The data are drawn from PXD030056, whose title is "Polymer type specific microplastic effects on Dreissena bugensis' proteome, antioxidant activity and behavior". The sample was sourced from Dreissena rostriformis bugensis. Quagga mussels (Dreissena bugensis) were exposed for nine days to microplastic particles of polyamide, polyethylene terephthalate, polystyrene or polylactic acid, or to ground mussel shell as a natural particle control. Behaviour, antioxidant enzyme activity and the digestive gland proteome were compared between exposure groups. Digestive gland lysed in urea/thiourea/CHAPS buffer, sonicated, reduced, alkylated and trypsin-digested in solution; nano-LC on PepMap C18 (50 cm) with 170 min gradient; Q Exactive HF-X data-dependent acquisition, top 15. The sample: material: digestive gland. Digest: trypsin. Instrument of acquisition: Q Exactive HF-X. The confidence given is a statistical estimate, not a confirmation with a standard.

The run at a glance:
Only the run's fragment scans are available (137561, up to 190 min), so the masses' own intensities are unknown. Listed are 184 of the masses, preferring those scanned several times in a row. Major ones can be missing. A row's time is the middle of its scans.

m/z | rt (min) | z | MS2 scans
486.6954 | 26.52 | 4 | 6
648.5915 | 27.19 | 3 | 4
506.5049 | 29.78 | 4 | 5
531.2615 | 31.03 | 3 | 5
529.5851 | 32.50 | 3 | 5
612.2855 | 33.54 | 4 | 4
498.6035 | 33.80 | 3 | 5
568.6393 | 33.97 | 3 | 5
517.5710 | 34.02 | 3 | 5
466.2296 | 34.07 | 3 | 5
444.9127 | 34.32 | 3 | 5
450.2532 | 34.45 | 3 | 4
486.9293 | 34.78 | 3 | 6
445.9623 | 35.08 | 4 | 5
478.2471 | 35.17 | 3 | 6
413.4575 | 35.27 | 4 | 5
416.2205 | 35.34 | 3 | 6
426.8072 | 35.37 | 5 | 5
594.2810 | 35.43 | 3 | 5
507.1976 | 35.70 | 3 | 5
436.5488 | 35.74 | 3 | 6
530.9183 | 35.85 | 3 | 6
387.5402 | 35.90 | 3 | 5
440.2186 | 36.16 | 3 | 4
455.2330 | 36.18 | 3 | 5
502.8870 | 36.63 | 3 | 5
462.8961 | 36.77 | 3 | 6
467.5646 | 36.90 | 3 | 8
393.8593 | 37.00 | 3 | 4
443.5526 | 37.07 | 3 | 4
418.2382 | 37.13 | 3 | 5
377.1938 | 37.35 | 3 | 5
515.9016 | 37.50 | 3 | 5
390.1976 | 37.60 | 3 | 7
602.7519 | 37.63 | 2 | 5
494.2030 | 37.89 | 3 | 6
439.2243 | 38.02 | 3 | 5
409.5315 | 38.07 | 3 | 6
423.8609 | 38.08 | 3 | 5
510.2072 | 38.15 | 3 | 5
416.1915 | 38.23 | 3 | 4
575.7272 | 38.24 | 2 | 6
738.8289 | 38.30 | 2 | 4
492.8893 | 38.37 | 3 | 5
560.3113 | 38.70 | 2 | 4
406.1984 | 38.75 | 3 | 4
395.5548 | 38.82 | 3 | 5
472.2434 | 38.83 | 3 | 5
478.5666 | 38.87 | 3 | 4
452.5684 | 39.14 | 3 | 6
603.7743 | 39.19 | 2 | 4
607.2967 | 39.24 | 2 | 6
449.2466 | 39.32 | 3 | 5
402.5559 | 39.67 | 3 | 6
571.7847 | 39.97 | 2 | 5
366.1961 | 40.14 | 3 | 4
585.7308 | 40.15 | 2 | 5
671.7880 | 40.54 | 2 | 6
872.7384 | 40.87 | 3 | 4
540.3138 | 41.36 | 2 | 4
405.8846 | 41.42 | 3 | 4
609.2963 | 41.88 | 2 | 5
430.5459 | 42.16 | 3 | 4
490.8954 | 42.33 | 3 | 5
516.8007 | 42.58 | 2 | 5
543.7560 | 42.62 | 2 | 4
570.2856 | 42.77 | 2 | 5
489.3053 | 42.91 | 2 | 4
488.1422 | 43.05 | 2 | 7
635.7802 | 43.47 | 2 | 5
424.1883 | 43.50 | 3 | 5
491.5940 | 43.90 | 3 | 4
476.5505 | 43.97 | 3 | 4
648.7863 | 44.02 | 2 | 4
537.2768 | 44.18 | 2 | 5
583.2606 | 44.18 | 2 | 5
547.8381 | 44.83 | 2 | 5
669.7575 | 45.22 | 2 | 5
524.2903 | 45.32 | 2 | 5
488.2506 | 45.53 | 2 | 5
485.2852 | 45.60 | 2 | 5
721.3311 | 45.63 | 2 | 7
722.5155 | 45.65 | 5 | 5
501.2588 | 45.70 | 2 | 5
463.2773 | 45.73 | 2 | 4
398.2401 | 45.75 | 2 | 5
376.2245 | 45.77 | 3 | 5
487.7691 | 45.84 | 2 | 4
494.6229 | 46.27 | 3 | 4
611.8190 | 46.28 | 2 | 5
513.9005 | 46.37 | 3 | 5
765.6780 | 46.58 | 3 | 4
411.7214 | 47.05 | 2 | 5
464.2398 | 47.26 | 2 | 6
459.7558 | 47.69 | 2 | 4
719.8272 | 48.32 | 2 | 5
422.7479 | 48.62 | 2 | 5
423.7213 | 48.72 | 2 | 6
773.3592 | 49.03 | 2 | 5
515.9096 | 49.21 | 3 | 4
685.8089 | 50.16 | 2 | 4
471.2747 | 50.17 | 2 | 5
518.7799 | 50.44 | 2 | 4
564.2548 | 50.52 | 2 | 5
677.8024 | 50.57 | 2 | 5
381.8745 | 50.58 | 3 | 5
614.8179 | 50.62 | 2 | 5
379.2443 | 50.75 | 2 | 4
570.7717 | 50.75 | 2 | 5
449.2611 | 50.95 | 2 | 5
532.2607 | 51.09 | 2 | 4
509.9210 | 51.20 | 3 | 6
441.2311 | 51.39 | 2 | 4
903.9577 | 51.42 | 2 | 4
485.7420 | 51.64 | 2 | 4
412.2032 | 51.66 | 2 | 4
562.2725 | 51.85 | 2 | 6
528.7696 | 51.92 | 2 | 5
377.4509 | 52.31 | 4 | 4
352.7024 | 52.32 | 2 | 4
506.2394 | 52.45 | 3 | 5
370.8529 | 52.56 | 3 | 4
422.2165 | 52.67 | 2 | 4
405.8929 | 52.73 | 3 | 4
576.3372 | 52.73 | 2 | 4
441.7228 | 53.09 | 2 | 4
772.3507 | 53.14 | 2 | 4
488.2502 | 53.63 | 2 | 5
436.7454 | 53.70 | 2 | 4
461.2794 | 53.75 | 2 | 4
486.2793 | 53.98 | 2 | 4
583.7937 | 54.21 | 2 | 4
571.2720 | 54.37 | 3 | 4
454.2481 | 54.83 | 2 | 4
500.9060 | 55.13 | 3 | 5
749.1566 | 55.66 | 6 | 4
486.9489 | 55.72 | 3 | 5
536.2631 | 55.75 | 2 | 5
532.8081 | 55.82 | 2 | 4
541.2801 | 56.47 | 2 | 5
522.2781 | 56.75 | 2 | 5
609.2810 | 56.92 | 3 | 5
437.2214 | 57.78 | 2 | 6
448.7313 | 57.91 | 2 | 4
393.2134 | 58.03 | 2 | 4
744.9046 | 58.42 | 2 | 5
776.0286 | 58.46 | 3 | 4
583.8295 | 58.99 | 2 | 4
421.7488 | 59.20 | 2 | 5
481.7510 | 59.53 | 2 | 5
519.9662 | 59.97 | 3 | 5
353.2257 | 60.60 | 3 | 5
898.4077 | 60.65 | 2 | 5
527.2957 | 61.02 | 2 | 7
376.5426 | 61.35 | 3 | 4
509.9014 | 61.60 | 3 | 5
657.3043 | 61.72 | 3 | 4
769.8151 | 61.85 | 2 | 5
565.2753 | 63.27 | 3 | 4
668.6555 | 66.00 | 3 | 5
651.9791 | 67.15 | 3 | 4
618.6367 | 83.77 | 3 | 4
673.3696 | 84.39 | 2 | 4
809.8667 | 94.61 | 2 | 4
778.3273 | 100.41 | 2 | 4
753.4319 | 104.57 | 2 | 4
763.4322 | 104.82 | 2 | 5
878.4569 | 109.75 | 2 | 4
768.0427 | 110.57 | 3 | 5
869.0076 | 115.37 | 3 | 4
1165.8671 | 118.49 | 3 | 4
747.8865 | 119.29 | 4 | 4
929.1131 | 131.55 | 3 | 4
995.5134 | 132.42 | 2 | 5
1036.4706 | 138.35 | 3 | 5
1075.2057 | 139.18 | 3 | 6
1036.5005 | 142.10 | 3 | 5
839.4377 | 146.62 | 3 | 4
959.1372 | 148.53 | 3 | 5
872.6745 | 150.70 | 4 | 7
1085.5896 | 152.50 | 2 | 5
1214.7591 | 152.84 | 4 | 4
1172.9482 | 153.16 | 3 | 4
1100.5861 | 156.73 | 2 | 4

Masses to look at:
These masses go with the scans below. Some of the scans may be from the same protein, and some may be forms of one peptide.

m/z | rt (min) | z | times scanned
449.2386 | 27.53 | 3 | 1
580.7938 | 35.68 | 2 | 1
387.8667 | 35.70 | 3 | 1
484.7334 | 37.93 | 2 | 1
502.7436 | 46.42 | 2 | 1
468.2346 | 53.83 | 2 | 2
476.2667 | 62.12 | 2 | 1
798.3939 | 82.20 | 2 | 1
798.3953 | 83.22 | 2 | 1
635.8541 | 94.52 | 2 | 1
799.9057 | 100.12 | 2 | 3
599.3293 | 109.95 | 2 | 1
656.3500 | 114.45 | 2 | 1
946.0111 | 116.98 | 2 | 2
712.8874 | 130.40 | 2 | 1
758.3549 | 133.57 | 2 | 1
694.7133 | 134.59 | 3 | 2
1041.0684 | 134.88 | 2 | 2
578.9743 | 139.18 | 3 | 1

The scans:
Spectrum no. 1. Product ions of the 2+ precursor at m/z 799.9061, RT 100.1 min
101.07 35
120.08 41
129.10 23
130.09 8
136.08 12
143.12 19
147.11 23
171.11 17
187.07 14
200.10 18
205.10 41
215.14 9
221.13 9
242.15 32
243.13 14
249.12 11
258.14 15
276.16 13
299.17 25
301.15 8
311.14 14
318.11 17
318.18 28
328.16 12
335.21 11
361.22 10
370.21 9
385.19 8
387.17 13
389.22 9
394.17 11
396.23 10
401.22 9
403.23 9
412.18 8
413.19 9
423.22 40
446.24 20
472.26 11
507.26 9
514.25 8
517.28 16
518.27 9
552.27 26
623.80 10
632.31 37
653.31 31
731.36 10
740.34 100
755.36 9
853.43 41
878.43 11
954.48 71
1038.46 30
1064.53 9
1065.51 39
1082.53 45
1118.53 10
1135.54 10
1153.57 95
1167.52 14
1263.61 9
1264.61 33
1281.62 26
Peak identities: none
Matches: unknown

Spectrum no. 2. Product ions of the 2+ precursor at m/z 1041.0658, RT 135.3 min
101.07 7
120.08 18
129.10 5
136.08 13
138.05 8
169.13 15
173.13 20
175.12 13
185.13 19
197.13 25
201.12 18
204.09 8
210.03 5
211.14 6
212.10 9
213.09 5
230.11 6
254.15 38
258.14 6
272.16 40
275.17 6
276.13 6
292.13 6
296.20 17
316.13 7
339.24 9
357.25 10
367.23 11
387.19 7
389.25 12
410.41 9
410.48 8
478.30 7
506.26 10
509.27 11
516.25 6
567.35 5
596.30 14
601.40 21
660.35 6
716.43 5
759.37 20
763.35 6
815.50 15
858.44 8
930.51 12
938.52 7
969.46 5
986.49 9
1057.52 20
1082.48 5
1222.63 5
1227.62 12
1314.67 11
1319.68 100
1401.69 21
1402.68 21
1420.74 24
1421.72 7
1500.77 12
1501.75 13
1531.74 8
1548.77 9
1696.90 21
Peak identities: 275.17 (y2); 509.27 (y4); 596.30 (y5); 759.37 (y6); 858.44 (y7); 986.49 (y8); 1057.52 (y9); 1227.62 (y11); 1314.67 (y12); 1401.69 (y13); 1500.77 (y14); 1696.90 (y16); 185.13 (b2); 272.16 (b3); 129.10 (y1-H2O); 258.14 (y2-NH3); 969.46 (y8-NH3); 254.15 (b3-H2O); 367.23 (b4-H2O); 296.20 (internal PVV); 101.07 (immonium Q); 136.08 (immonium Y)
Matches:
  LASLPVVSSGIAQVYSAYQK - 99%
From: Perilipin (DPMN_154747, A0A9D4FMM2, Dreissena polymorpha)

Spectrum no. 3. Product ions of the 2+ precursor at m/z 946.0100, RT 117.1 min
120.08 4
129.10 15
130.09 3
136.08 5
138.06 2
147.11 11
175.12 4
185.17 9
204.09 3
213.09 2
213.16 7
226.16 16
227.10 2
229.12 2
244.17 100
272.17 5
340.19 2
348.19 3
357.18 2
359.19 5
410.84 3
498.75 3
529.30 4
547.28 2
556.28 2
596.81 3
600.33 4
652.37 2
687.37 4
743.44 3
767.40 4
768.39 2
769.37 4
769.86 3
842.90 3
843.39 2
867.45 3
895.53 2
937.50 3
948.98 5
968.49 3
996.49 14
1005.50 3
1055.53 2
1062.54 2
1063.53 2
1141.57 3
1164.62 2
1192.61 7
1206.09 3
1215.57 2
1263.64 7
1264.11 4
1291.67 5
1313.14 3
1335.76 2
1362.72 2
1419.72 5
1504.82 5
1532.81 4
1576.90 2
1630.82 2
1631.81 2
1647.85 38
Peak identities: 147.11 (y1); 244.17 (y2); 359.19 (y3); 529.30 (y5); 600.33 (y6); 895.53 (y9); 768.39 (b6); 867.45 (b7); 996.49 (b8); 498.75 (b8^2); 547.28 (b9^2); 1192.61 (b10); 596.81 (b10^2); 1291.67 (b11); 1362.72 (b12); 1419.72 (b13); 1532.81 (b14); 1647.85 (b15); 129.10 (y1-H2O); 130.09 (y1-NH3); 226.16 (y2-H2O); 1630.82 (b15-NH3); 1164.62 (a10); 1504.82 (a14); 937.50 (precursor-NH3^2); 213.09 (internal DP); 227.10 (internal EP); 229.12 (internal VE); 357.18 (internal AGLD); 120.08 (immonium F); 136.08 (immonium Y); 1631.81 (b15-NH3 isotope)
Matches:
  RFGPYFVEPVVAGLDPK - 99%
From: Proteasome subunit beta (DPMN_057576, A0A9D4HEI1, Dreissena polymorpha)

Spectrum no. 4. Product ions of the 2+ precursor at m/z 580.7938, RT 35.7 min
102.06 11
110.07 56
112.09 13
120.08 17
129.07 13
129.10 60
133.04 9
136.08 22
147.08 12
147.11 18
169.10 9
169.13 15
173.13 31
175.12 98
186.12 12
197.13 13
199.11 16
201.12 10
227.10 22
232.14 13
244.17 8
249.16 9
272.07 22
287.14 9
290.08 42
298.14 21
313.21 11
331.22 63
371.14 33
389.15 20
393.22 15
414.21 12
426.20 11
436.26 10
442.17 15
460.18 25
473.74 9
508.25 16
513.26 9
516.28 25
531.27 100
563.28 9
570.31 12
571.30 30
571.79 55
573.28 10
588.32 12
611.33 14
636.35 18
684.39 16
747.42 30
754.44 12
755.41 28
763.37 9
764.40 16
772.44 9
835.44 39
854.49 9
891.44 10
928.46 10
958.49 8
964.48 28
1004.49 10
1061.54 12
Peak identities: 175.12 (y1); 331.22 (y2); 588.32 (y5); 772.44 (y7); 436.26 (y8^2); 516.28 (y9^2); 290.08 (b2); 389.15 (b3); 460.18 (b4); 573.28 (b5); 313.21 (y2-H2O); 570.31 (y5-H2O); 571.30 (y5-NH3); 684.39 (y6-NH3); 754.44 (y7-H2O); 755.41 (y7-NH3); 854.49 (y8-NH3); 272.07 (b2-H2O); 371.14 (b3-H2O); 442.17 (b4-H2O); 102.06 (a1); 571.79 (precursor-H2O^2); 112.09 (immonium R-NH3); 133.04 (immonium C(cam))
Matches:
  EC[Carbamidomethyl]VAIAADRR - 99%
From: Proteasome subunit beta (DPMN_057576, A0A9D4HEI1, Dreissena polymorpha)
Probably mixed in: VPEAQKDAFR, 2+, precursor 580.81. Ions: 197.13 (b2); 393.22 (y3); 508.25 (y4); 636.35 (y5); 764.40 (y6); 835.44 (y7); 964.48 (y8); 1061.54 (y9)

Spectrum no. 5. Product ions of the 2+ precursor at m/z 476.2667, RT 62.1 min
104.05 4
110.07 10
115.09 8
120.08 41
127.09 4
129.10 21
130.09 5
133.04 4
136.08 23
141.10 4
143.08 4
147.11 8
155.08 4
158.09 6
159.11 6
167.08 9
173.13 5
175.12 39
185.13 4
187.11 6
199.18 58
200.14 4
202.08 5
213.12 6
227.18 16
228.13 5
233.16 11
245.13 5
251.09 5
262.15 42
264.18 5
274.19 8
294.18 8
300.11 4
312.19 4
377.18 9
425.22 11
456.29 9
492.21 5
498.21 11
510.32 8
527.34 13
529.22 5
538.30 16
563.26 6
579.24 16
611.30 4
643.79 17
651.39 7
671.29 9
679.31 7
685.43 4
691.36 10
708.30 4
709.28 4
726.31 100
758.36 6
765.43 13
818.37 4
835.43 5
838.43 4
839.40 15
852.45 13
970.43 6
Peak identities: 175.12 (y1); 262.15 (y2); 425.22 (y3); 538.30 (y4); 651.39 (y5); 765.43 (y6); 852.45 (y7); 187.11 (b2); 158.09 (y1-NH3); 245.13 (y2-NH3); 835.43 (y7-NH3); 159.11 (a2); 136.08 (immonium Y)
Matches:
  VSNLLYSR - 99%
From: Proteasome subunit beta (DPMN_057576, A0A9D4HEI1, Dreissena polymorpha)

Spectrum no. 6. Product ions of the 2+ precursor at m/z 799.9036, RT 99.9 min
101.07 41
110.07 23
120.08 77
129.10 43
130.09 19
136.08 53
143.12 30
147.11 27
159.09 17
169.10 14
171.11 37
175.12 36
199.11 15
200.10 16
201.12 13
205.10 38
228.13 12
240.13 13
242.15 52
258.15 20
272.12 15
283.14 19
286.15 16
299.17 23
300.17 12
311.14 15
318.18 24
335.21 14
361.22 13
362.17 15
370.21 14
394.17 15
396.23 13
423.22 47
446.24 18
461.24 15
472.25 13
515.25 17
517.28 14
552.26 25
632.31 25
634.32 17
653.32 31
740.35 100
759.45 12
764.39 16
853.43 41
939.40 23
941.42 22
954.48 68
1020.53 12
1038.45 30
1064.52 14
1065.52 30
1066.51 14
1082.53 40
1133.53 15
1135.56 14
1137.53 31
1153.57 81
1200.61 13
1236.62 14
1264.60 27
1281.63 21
Peak identities: none
Matches: none found

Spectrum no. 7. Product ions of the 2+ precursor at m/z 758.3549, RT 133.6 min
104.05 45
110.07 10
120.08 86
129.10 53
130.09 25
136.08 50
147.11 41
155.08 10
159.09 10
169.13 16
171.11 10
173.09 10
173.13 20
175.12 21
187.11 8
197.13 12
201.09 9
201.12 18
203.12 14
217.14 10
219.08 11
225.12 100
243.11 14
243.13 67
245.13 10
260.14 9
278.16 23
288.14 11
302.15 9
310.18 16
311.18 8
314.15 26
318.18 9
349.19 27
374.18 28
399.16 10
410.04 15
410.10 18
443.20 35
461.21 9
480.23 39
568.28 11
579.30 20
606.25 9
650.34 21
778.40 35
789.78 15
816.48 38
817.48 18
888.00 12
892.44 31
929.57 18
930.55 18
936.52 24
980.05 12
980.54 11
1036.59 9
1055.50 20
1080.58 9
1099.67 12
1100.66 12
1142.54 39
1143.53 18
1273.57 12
Peak identities: 147.11 (y1); 278.16 (y2); 349.19 (y3); 480.23 (y4); 579.30 (y5); 650.34 (y6); 778.40 (y8); 892.44 (y9); 1055.50 (y10); 1142.54 (y11); 1273.57 (y12); 243.13 (b2); 374.18 (b3); 461.21 (b4); 129.10 (y1-H2O); 130.09 (y1-NH3); 225.12 (b2-H2O); 443.20 (b4-H2O); 171.11 (internal AV); 219.08 (internal MS); 243.11 (internal NGA); 245.13 (internal IM); 302.15 (internal AVM); 104.05 (immonium M); 136.08 (immonium Y)
Matches:
  [Acetyl]-SIMSYNGAAVMAMK - 99%
From: Proteasome subunit beta (DPMN_057576, A0A9D4HEI1, Dreissena polymorpha)

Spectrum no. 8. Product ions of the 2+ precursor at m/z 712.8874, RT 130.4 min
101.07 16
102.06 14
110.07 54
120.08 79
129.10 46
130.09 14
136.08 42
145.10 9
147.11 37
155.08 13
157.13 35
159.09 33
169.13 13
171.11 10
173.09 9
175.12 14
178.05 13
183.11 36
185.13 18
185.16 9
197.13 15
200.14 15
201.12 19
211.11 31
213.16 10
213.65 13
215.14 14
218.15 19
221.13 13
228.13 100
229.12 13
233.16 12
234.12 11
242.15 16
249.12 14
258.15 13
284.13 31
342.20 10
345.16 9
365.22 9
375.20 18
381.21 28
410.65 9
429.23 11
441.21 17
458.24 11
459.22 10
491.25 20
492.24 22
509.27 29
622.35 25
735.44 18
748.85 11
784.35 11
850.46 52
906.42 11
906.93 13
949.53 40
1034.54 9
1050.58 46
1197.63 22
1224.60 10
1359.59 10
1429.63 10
Peak identities: 147.11 (y1); 218.15 (y2); 381.21 (y3); 509.27 (y4); 622.35 (y5); 735.44 (y6); 850.46 (y7); 949.53 (y8); 1050.58 (y9); 228.13 (b2); 375.20 (b3); 129.10 (y1-H2O); 130.09 (y1-NH3); 201.12 (y2-NH3); 492.24 (y4-NH3); 211.11 (b2-NH3); 458.24 (b4-H2O); 459.22 (b4-NH3); 200.14 (a2); 221.13 (internal FT-CO); 229.12 (internal DL); 242.15 (internal IQ); 249.12 (internal FT); 342.20 (internal DLI); 429.23 (internal TVDL); 101.07 (immonium Q); 120.08 (immonium F); 136.08 (immonium Y)
Matches:
  LNFTVDLIQYAK - 90%
From: Perilipin (DPMN_154747, A0A9D4FMM2, Dreissena polymorpha)

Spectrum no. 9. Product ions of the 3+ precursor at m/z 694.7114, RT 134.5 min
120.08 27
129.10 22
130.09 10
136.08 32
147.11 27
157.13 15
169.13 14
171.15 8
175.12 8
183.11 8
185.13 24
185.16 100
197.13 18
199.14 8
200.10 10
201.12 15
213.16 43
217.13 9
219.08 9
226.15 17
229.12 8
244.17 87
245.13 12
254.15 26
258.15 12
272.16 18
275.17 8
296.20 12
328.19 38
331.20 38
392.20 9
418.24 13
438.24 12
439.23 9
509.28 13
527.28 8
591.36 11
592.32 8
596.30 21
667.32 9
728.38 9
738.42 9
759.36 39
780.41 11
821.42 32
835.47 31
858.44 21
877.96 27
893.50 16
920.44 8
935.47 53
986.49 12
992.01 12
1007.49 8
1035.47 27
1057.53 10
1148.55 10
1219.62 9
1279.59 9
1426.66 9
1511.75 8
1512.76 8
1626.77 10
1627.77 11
Peak identities: 147.11 (y1); 275.17 (y2); 438.24 (y3); 509.28 (y4); 596.30 (y5); 759.36 (y6); 858.44 (y7); 986.49 (y8); 1057.53 (y9); 185.13 (b2); 272.16 (b3); 129.10 (y1-H2O); 130.09 (y1-NH3); 258.15 (y2-NH3); 254.15 (b3-H2O); 893.50 (b10-H2O); 157.13 (a2); 244.17 (a3); 296.20 (internal PVV); 527.28 (internal PVVSSG); 136.08 (immonium Y)
Matches:
  LASLPVVSSGIAQVYSAYQK with an M+1 precursor - 99%
From: Perilipin (DPMN_154747, A0A9D4FMM2, Dreissena polymorpha)

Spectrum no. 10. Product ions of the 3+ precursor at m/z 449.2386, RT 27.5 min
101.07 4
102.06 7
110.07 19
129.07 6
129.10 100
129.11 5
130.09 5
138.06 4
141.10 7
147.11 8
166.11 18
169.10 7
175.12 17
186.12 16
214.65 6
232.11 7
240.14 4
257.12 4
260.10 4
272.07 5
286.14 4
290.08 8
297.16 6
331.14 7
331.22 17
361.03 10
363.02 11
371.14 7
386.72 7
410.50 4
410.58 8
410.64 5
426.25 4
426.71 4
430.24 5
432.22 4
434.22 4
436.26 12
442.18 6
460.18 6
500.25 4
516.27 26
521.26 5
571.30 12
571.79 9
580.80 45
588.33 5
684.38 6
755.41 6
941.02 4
Against scan 4, the neutral mass is about 185.12 Da heavier. Shared peaks include that scan's y1, y2, y5, y8^2 and y9^2.
Peak identities: 175.12 (y1); 331.22 (y2); 166.11 (y2^2); 588.33 (y5); 386.72 (y7^2); 436.26 (y8^2); 516.27 (y9^2); 580.80 (y10^2); 186.12 (b2); 500.25 (y4-NH3); 571.30 (y5-NH3); 684.38 (y6-NH3); 755.41 (y7-NH3); 571.79 (y10-H2O^2); 169.10 (b2-NH3); 297.16 (b3-H2O); 232.11 (internal C[Carbamidomethyl]V-CO); 260.10 (internal C[Carbamidomethyl]V); 272.07 (internal EC[Carbamidomethyl]-H2O); 290.08 (internal EC[Carbamidomethyl]); 331.14 (internal C[Carbamidomethyl]VA); 460.18 (internal EC[Carbamidomethyl]VA); 102.06 (immonium E); 129.11 (immonium R)
Matches:
  GKEC[Carbamidomethyl]VAIAADRR - 99%
From: Proteasome subunit beta (DPMN_057576, A0A9D4HEI1, Dreissena polymorpha)

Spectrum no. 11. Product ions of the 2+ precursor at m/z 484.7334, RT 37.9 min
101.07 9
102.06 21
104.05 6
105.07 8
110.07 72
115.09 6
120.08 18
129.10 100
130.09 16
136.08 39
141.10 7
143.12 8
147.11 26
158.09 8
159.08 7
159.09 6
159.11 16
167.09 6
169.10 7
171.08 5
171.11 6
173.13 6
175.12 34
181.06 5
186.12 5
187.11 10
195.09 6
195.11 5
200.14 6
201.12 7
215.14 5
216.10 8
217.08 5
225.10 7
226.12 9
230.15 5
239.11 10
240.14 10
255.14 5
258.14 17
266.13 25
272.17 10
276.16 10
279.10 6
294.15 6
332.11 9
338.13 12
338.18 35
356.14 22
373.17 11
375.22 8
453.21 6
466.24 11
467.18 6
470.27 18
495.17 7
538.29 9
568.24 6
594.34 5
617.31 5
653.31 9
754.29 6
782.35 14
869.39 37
Peak identities: 147.11 (y1); 276.16 (y2); 375.22 (y3); 538.29 (y4); 653.31 (y5); 782.35 (y6); 869.39 (y7); 187.11 (b2); 129.10 (y1-H2O); 130.09 (y1-NH3); 258.14 (y2-H2O); 169.10 (b2-H2O); 159.11 (a2); 332.11 (internal SED); 495.17 (internal SEDY); 102.06 (immonium E); 136.08 (immonium Y)
Matches:
  VSEDYVEK - 99%
From: Perilipin (DPMN_154747, A0A9D4FMM2, Dreissena polymorpha)

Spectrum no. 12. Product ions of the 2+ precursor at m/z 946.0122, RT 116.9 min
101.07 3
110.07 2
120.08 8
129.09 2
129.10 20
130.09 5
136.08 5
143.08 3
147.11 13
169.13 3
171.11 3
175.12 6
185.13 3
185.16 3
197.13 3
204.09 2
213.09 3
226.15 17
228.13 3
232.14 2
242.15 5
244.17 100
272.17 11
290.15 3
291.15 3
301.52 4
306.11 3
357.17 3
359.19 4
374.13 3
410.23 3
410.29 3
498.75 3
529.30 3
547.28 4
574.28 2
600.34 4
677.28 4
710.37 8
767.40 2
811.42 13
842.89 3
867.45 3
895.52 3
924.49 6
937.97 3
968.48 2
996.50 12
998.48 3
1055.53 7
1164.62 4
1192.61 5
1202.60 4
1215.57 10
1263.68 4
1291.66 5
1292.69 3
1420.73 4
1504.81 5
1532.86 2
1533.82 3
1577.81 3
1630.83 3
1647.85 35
Same precursor as scan 3 and at about the same time. The peaks in common include scan 3's b11, b15, y1, y2, y3, y5, y6 and y9.
Peak identities: 147.11 (y1); 244.17 (y2); 359.19 (y3); 529.30 (y5); 600.34 (y6); 895.52 (y9); 867.45 (b7); 996.50 (b8); 498.75 (b8^2); 547.28 (b9^2); 1192.61 (b10); 1291.66 (b11); 710.37 (b13^2); 1647.85 (b15); 129.10 (y1-H2O); 130.09 (y1-NH3); 226.15 (y2-H2O); 1630.83 (b15-NH3); 1164.62 (a10); 169.13 (internal PV-CO); 171.11 (internal VA); 197.13 (internal PV); 213.09 (internal DP); 228.13 (internal VAG); 242.15 (internal AGL); 357.17 (internal AGLD); 120.08 (immonium F); 136.08 (immonium Y)
Matches:
  RFGPYFVEPVVAGLDPK - 99%
From: Proteasome subunit beta (DPMN_057576, A0A9D4HEI1, Dreissena polymorpha)

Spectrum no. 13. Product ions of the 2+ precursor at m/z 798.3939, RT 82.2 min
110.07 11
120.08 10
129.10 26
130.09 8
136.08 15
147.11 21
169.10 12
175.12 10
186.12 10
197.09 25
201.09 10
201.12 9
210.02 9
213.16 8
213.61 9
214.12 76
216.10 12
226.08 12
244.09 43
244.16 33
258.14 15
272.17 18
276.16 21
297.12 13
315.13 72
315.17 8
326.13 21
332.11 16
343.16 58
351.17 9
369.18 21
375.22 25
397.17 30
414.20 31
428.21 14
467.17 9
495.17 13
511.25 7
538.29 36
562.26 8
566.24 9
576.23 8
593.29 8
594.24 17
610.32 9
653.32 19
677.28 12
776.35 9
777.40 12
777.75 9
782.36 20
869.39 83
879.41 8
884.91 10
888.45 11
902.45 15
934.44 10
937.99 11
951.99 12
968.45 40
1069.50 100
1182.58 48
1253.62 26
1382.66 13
Against scan 11, the neutral mass is about 627.32 Da heavier. Recurring here: that scan's y1, y2, y3, y4, y5, y6 and y7.
Peak identities: 147.11 (y1); 276.16 (y2); 375.22 (y3); 538.29 (y4); 653.32 (y5); 782.36 (y6); 869.39 (y7); 968.45 (y8); 1069.50 (y9); 1182.58 (y10); 1253.62 (y11); 1382.66 (y12); 214.12 (b2); 343.16 (b3); 414.20 (b4); 129.10 (y1-H2O); 130.09 (y1-NH3); 258.14 (y2-H2O); 197.09 (b2-NH3); 326.13 (b3-NH3); 397.17 (b4-NH3); 610.32 (b6-H2O); 186.12 (a2); 315.17 (a3); 201.09 (internal EA); 201.12 (internal TV); 216.10 (internal NE-CO); 226.08 (internal NE-H2O); 244.09 (internal NE); 297.12 (internal NEA-H2O); 315.13 (internal NEA); 332.11 (internal SED); 428.21 (internal NEAL); 495.17 (internal SEDY); 136.08 (immonium Y)
Matches:
  VNEALTVSEDYVEK - 99%
From: Perilipin (DPMN_154747, A0A9D4FMM2, Dreissena polymorpha)

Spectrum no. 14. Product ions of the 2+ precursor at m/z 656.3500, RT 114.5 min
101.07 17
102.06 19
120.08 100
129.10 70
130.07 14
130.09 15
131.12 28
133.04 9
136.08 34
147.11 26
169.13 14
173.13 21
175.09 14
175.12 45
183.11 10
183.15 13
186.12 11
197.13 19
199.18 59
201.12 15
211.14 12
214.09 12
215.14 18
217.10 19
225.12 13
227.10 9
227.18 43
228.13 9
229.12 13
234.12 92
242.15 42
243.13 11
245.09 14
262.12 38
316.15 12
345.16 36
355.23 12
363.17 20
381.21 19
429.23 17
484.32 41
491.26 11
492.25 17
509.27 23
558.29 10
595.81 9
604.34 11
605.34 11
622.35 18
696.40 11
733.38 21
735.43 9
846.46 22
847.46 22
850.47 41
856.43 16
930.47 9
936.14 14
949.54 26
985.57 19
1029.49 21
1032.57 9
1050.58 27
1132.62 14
Against scan 8, this peptide measures about 113.07 Da lighter. Recurring here: that scan's y1, y3, y4, y5, y6, y7, y8 and y9. Shifted by that mass: that scan's b3 to 262.12 (b2 here).
Peak identities: 147.11 (y1); 381.21 (y3); 509.27 (y4); 622.35 (y5); 735.43 (y6); 850.47 (y7); 949.54 (y8); 1050.58 (y9); 262.12 (b2); 363.17 (b3); 129.10 (y1-H2O); 130.09 (y1-NH3); 201.12 (y2-NH3); 491.26 (y4-H2O); 492.25 (y4-NH3); 1032.57 (y9-H2O); 245.09 (b2-NH3); 345.16 (b3-H2O); 234.12 (a2); 199.18 (internal LI-CO); 227.18 (internal LI); 229.12 (internal DL); 242.15 (internal IQ); 316.15 (internal TVD); 355.23 (internal LIQ); 429.23 (internal TVDL); 101.07 (immonium Q); 120.08 (immonium F); 136.08 (immonium Y)
Matches:
  NFTVDLIQYAK - 99%
From: Perilipin (DPMN_154747, A0A9D4FMM2, Dreissena polymorpha)

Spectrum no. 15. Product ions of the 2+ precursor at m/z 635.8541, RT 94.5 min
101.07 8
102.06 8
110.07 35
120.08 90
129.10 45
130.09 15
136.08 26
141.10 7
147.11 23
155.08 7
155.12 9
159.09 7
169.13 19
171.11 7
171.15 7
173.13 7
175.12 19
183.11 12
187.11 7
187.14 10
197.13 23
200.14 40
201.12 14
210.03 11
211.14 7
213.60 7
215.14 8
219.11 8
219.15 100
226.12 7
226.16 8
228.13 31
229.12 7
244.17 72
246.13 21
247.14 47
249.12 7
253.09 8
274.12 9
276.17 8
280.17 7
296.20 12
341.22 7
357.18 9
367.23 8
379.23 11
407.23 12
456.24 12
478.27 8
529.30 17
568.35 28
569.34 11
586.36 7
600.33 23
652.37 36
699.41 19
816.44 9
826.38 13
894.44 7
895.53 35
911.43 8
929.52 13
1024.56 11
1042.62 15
Compared with scan 3, the neutral mass is about 620.31 Da lighter. Shared peaks include scan 3's y1, y2, y5, y6 and y9. Shifted by that mass: that scan's b7 to 247.14 (b2 here).
Peak identities: 147.11 (y1); 244.17 (y2); 529.30 (y5); 600.33 (y6); 699.41 (y7); 895.53 (y9); 1024.56 (y10); 247.14 (b2); 129.10 (y1-H2O); 130.09 (y1-NH3); 226.16 (y2-H2O); 219.15 (a2); 228.13 (internal VAG); 296.20 (internal PVV); 341.22 (internal VAGL); 357.18 (internal AGLD); 367.23 (internal PVVA); 102.06 (immonium E); 120.08 (immonium F)
Matches:
  FVEPVVAGLDPK - 99%
From: Proteasome subunit beta (DPMN_057576, A0A9D4HEI1, Dreissena polymorpha)

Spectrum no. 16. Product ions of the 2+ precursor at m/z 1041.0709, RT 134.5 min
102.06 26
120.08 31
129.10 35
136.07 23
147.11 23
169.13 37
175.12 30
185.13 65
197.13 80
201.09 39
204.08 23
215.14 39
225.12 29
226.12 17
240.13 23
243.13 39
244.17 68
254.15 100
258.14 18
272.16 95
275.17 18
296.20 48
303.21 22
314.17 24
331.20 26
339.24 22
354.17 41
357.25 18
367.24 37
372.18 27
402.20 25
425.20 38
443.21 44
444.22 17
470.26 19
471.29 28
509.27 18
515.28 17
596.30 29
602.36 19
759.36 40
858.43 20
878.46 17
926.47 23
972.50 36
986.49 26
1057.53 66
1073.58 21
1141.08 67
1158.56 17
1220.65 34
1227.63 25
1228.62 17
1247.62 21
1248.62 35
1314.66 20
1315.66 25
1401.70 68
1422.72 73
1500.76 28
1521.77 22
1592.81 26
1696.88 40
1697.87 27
The same precursor as scan 2. Recurring here: scan 2's y7, y8, y9, y11, y12, y13, y14 and y16.
Peak identities: 147.11 (y1); 275.17 (y2); 509.27 (y4); 596.30 (y5); 759.36 (y6); 858.43 (y7); 986.49 (y8); 1057.53 (y9); 1227.63 (y11); 1314.66 (y12); 1401.70 (y13); 1500.76 (y14); 1696.88 (y16); 185.13 (b2); 272.16 (b3); 129.10 (y1-H2O); 258.14 (y2-NH3); 254.15 (b3-H2O); 367.24 (b4-H2O); 244.17 (a3); 296.20 (internal PVV); 470.26 (internal PVVSS); 136.07 (immonium Y); 1315.66 (y12 isotope)
Matches:
  LASLPVVSSGIAQVYSAYQK - 99%
From: Perilipin (DPMN_154747, A0A9D4FMM2, Dreissena polymorpha)

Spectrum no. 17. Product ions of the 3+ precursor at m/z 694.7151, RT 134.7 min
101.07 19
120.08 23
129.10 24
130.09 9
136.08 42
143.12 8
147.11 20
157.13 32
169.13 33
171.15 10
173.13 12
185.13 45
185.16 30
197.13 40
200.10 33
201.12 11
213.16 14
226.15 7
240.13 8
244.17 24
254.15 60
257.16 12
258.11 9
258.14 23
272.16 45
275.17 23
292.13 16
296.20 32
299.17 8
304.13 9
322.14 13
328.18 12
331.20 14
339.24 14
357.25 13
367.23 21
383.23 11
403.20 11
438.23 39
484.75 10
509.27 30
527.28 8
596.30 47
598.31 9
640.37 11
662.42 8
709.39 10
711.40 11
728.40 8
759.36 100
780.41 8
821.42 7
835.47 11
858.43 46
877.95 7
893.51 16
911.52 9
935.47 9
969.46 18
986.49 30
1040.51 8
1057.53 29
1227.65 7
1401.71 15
Peak identities: 147.11 (y1); 275.17 (y2); 438.23 (y3); 509.27 (y4); 596.30 (y5); 759.36 (y6); 858.43 (y7); 986.49 (y8); 1057.53 (y9); 1401.71 (y13); 185.13 (b2); 272.16 (b3); 911.52 (b10); 129.10 (y1-H2O); 130.09 (y1-NH3); 257.16 (y2-H2O); 258.14 (y2-NH3); 969.46 (y8-NH3); 484.75 (y8-H2O^2); 1040.51 (y9-NH3); 254.15 (b3-H2O); 367.23 (b4-H2O); 662.42 (b7-H2O); 893.51 (b10-H2O); 157.13 (a2); 244.17 (a3); 169.13 (internal PV-CO); 173.13 (internal SL-CO); 197.13 (internal PV); 200.10 (internal AQ); 201.12 (internal SL); 292.13 (internal YQ); 296.20 (internal PVV); 299.17 (internal AQV); 304.13 (internal YSA-H2O); 322.14 (internal YSA); 383.23 (internal PVVS); 527.28 (internal PVVSSG); 101.07 (immonium Q); 136.08 (immonium Y)
Matches:
  LASLPVVSSGIAQVYSAYQK with an M+1 precursor - 99%
From: Perilipin (DPMN_154747, A0A9D4FMM2, Dreissena polymorpha)

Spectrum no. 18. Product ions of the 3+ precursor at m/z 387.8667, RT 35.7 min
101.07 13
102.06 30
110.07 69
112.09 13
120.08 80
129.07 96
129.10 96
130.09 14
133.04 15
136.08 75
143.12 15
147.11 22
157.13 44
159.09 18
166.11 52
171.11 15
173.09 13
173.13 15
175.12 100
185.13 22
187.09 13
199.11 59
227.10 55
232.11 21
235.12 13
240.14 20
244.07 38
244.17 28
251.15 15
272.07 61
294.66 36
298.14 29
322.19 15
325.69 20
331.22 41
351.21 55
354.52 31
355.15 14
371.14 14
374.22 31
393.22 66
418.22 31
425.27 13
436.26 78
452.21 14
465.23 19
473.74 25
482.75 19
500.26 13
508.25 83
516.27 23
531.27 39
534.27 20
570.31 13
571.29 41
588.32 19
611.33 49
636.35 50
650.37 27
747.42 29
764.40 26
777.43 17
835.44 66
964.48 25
Peak identities: 175.12 (y1); 331.22 (y2); 166.11 (y2^2); 588.32 (y5); 294.66 (y5^2); 351.21 (y6^2); 436.26 (y8^2); 516.27 (y9^2); 500.26 (y4-NH3); 570.31 (y5-H2O); 571.29 (y5-NH3); 272.07 (b2-H2O); 371.14 (b3-H2O); 102.06 (a1); 112.09 (immonium R-NH3); 133.04 (immonium C(cam))
Matches:
  EC[Carbamidomethyl]VAIAADRR with an M+1 precursor - 99%
From: Proteasome subunit beta (DPMN_057576, A0A9D4HEI1, Dreissena polymorpha)

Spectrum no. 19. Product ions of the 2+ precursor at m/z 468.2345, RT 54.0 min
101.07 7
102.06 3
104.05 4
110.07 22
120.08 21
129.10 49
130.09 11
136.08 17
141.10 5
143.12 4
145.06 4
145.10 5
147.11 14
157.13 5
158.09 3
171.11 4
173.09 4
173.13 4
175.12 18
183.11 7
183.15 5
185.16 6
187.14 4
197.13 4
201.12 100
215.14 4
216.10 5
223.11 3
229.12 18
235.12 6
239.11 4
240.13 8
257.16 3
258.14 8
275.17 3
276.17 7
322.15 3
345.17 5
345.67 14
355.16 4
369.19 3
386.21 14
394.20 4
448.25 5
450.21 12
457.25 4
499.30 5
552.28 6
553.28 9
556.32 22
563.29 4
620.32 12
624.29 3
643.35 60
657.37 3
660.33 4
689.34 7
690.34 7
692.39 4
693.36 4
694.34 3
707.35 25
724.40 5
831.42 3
Peak identities: 175.12 (y1); 322.15 (y2); 450.21 (y3); 563.29 (y4); 620.32 (y5); 707.35 (y6); 229.12 (b2); 158.09 (y1-NH3); 386.21 (y3-CH4SO); 499.30 (y4-CH4SO); 556.32 (y5-CH4SO); 643.35 (y6-CH4SO); 689.34 (y6-H2O); 345.17 (y6-H2O^2); 355.16 (b4-H2O); 201.12 (a2); 240.13 (internal LSG-H2O); 258.14 (internal LSG); 101.07 (immonium Q); 104.05 (immonium M)
Matches:
  DLSGLQM[Oxidation]R - 99%
From: Perilipin (DPMN_154747, A0A9D4FMM2, Dreissena polymorpha)

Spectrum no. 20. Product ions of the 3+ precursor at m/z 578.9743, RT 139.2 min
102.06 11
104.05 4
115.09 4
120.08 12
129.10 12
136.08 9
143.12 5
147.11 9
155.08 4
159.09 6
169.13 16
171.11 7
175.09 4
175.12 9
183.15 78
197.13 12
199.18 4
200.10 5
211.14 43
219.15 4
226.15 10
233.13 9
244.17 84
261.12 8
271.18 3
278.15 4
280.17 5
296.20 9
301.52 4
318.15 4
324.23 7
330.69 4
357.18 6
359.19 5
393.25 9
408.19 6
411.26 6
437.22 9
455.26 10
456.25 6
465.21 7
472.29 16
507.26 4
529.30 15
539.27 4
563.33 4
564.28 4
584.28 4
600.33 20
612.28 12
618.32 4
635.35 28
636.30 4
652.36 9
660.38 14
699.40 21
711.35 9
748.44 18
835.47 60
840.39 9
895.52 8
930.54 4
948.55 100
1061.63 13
Relative to scan 3, this peptide measures about 156.10 Da lighter. The peaks in common include scan 3's y1, y2, y3, y5, y6 and y9. Moved by the same mass: that scan's b6 to 612.28 (b5 here), b7 to 711.35 (b6 here), b8 to 840.39 (b7 here).
Peak identities: 147.11 (y1); 244.17 (y2); 359.19 (y3); 529.30 (y5); 600.33 (y6); 699.40 (y7); 895.52 (y9); 465.21 (b4); 612.28 (b5); 711.35 (b6); 840.39 (b7); 129.10 (y1-H2O); 226.15 (y2-H2O); 437.22 (a4); 584.28 (a5); 296.20 (internal PVV); 318.15 (internal GPY); 357.18 (internal AGLD); 408.19 (internal PYF); 102.06 (immonium E); 120.08 (immonium F); 136.08 (immonium Y)
Matches:
  FGPYFVEPVVAGLDPK - 99%
From: Proteasome subunit beta (DPMN_057576, A0A9D4HEI1, Dreissena polymorpha)

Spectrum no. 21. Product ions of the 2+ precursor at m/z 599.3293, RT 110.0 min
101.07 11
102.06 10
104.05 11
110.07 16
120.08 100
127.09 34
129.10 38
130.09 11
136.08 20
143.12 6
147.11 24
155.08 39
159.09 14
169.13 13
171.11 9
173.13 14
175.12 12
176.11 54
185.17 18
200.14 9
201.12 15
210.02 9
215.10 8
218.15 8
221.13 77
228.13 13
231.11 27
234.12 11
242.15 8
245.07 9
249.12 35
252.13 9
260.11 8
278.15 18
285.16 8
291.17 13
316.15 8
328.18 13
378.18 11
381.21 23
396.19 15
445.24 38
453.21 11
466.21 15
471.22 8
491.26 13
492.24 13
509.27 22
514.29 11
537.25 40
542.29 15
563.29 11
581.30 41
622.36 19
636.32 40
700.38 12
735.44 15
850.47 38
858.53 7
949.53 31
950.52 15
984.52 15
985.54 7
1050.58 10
Against scan 14, the neutral mass is about 114.04 Da lighter. The peaks in common include scan 14's y1, y3, y4, y5, y6, y7, y8 and y9. Moved by the same mass: that scan's b3 to 249.12 (b2 here).
Peak identities: 147.11 (y1); 218.15 (y2); 381.21 (y3); 509.27 (y4); 622.36 (y5); 735.44 (y6); 850.47 (y7); 949.53 (y8); 1050.58 (y9); 249.12 (b2); 129.10 (y1-H2O); 130.09 (y1-NH3); 200.14 (y2-H2O); 201.12 (y2-NH3); 491.26 (y4-H2O); 492.24 (y4-NH3); 231.11 (b2-H2O); 221.13 (a2); 316.15 (internal TVD); 328.18 (internal VDL); 101.07 (immonium Q); 120.08 (immonium F); 136.08 (immonium Y)
Matches:
  FTVDLIQYAK - 99%
From: Perilipin (DPMN_154747, A0A9D4FMM2, Dreissena polymorpha)

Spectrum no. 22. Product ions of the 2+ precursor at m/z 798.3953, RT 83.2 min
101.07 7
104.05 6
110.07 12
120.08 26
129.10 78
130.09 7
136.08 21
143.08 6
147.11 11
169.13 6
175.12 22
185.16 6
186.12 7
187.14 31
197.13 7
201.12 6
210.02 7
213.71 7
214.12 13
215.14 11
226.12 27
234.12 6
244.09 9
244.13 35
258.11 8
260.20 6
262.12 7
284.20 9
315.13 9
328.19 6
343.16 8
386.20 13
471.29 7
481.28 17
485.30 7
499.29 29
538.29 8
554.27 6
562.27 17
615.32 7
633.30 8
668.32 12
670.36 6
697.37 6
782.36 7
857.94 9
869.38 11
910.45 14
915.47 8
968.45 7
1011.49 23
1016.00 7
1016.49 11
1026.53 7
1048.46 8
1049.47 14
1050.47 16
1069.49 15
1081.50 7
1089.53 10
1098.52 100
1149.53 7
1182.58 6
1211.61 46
The same precursor as scan 13. Recurring here: scan 13's b3, y1, y4, y6, y7, y8, y9 and y10.
Peak identities: 147.11 (y1); 538.29 (y4); 782.36 (y6); 869.38 (y7); 968.45 (y8); 1069.49 (y9); 1182.58 (y10); 214.12 (b2); 343.16 (b3); 129.10 (y1-H2O); 130.09 (y1-NH3); 186.12 (a2); 136.08 (immonium Y)
Matches:
  VNEALTVSEDYVEK - 90%
From: Perilipin (DPMN_154747, A0A9D4FMM2, Dreissena polymorpha)

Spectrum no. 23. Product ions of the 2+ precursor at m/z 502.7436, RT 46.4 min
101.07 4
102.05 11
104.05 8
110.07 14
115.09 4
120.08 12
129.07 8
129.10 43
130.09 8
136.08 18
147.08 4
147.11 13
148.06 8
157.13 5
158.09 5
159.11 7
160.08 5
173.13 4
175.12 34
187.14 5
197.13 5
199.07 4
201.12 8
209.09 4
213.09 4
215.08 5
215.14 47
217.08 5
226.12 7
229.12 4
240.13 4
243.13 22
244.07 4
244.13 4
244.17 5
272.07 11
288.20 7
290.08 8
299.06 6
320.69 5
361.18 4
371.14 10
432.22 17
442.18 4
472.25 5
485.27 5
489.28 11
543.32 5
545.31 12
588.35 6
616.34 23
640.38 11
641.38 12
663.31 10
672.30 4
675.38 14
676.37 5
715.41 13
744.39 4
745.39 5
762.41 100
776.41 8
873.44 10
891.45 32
Against scan 4, the neutral mass is about 156.10 Da lighter. Shared peaks include scan 4's b2 and y1. Shifted by that mass: scan 4's y5 to 432.22 (y4 here), y7 to 616.34 (y6 here).
Peak identities: 175.12 (y1); 361.18 (y3); 432.22 (y4); 616.34 (y6); 715.41 (y7); 290.08 (b2); 158.09 (y1-NH3); 272.07 (b2-H2O); 371.14 (b3-H2O); 442.18 (b4-H2O); 102.05 (a1)
Matches:
  EC[Carbamidomethyl]VAIAADR - 95%
From: Proteasome subunit beta (DPMN_057576, A0A9D4HEI1, Dreissena polymorpha)

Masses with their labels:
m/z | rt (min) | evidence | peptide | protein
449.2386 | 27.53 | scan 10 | GKEC[Carbamidomethyl]VAIAADRR | Proteasome subunit beta (A0A9D4HEI1)
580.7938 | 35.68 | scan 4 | EC[Carbamidomethyl]VAIAADRR | Proteasome subunit beta (A0A9D4HEI1)
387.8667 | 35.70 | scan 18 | EC[Carbamidomethyl]VAIAADRR with an M+1 precursor | Proteasome subunit beta (A0A9D4HEI1)
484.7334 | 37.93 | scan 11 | VSEDYVEK | Perilipin (A0A9D4FMM2)
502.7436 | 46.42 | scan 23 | EC[Carbamidomethyl]VAIAADR | Proteasome subunit beta (A0A9D4HEI1)
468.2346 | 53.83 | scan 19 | DLSGLQM[Oxidation]R | Perilipin (A0A9D4FMM2)
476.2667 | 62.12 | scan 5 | VSNLLYSR | Proteasome subunit beta (A0A9D4HEI1)
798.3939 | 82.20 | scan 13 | VNEALTVSEDYVEK | Perilipin (A0A9D4FMM2)
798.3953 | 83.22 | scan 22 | VNEALTVSEDYVEK | Perilipin (A0A9D4FMM2)
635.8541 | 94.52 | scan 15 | FVEPVVAGLDPK | Proteasome subunit beta (A0A9D4HEI1)
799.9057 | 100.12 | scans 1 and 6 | unknown | -
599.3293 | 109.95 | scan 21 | FTVDLIQYAK | Perilipin (A0A9D4FMM2)
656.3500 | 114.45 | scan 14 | NFTVDLIQYAK | Perilipin (A0A9D4FMM2)
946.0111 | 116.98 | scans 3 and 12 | RFGPYFVEPVVAGLDPK | Proteasome subunit beta (A0A9D4HEI1)
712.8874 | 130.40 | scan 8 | LNFTVDLIQYAK | Perilipin (A0A9D4FMM2)
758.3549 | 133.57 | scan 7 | [Acetyl]-SIMSYNGAAVMAMK | Proteasome subunit beta (A0A9D4HEI1)
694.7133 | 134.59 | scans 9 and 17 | LASLPVVSSGIAQVYSAYQK with an M+1 precursor | Perilipin (A0A9D4FMM2)
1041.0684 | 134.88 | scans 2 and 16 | LASLPVVSSGIAQVYSAYQK | Perilipin (A0A9D4FMM2)
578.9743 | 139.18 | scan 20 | FGPYFVEPVVAGLDPK | Proteasome subunit beta (A0A9D4HEI1)

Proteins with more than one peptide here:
- Scans 2, 8, 9, 11, 13, 14, 16, 17, 19, 21 and 22: 7 peptides of Perilipin (DPMN_154747, A0A9D4FMM2, Dreissena polymorpha). These scans cover residues 19-38, 167-180, 223-230 and 238-249 of its 360 residues.
- Scans 3, 4, 5, 7, 10, 12, 15, 18, 20 and 23: 8 peptides of Proteasome subunit beta (DPMN_057576, A0A9D4HEI1, Dreissena polymorpha). These scans cover residues 2-27 and 91-115 of its 205 residues.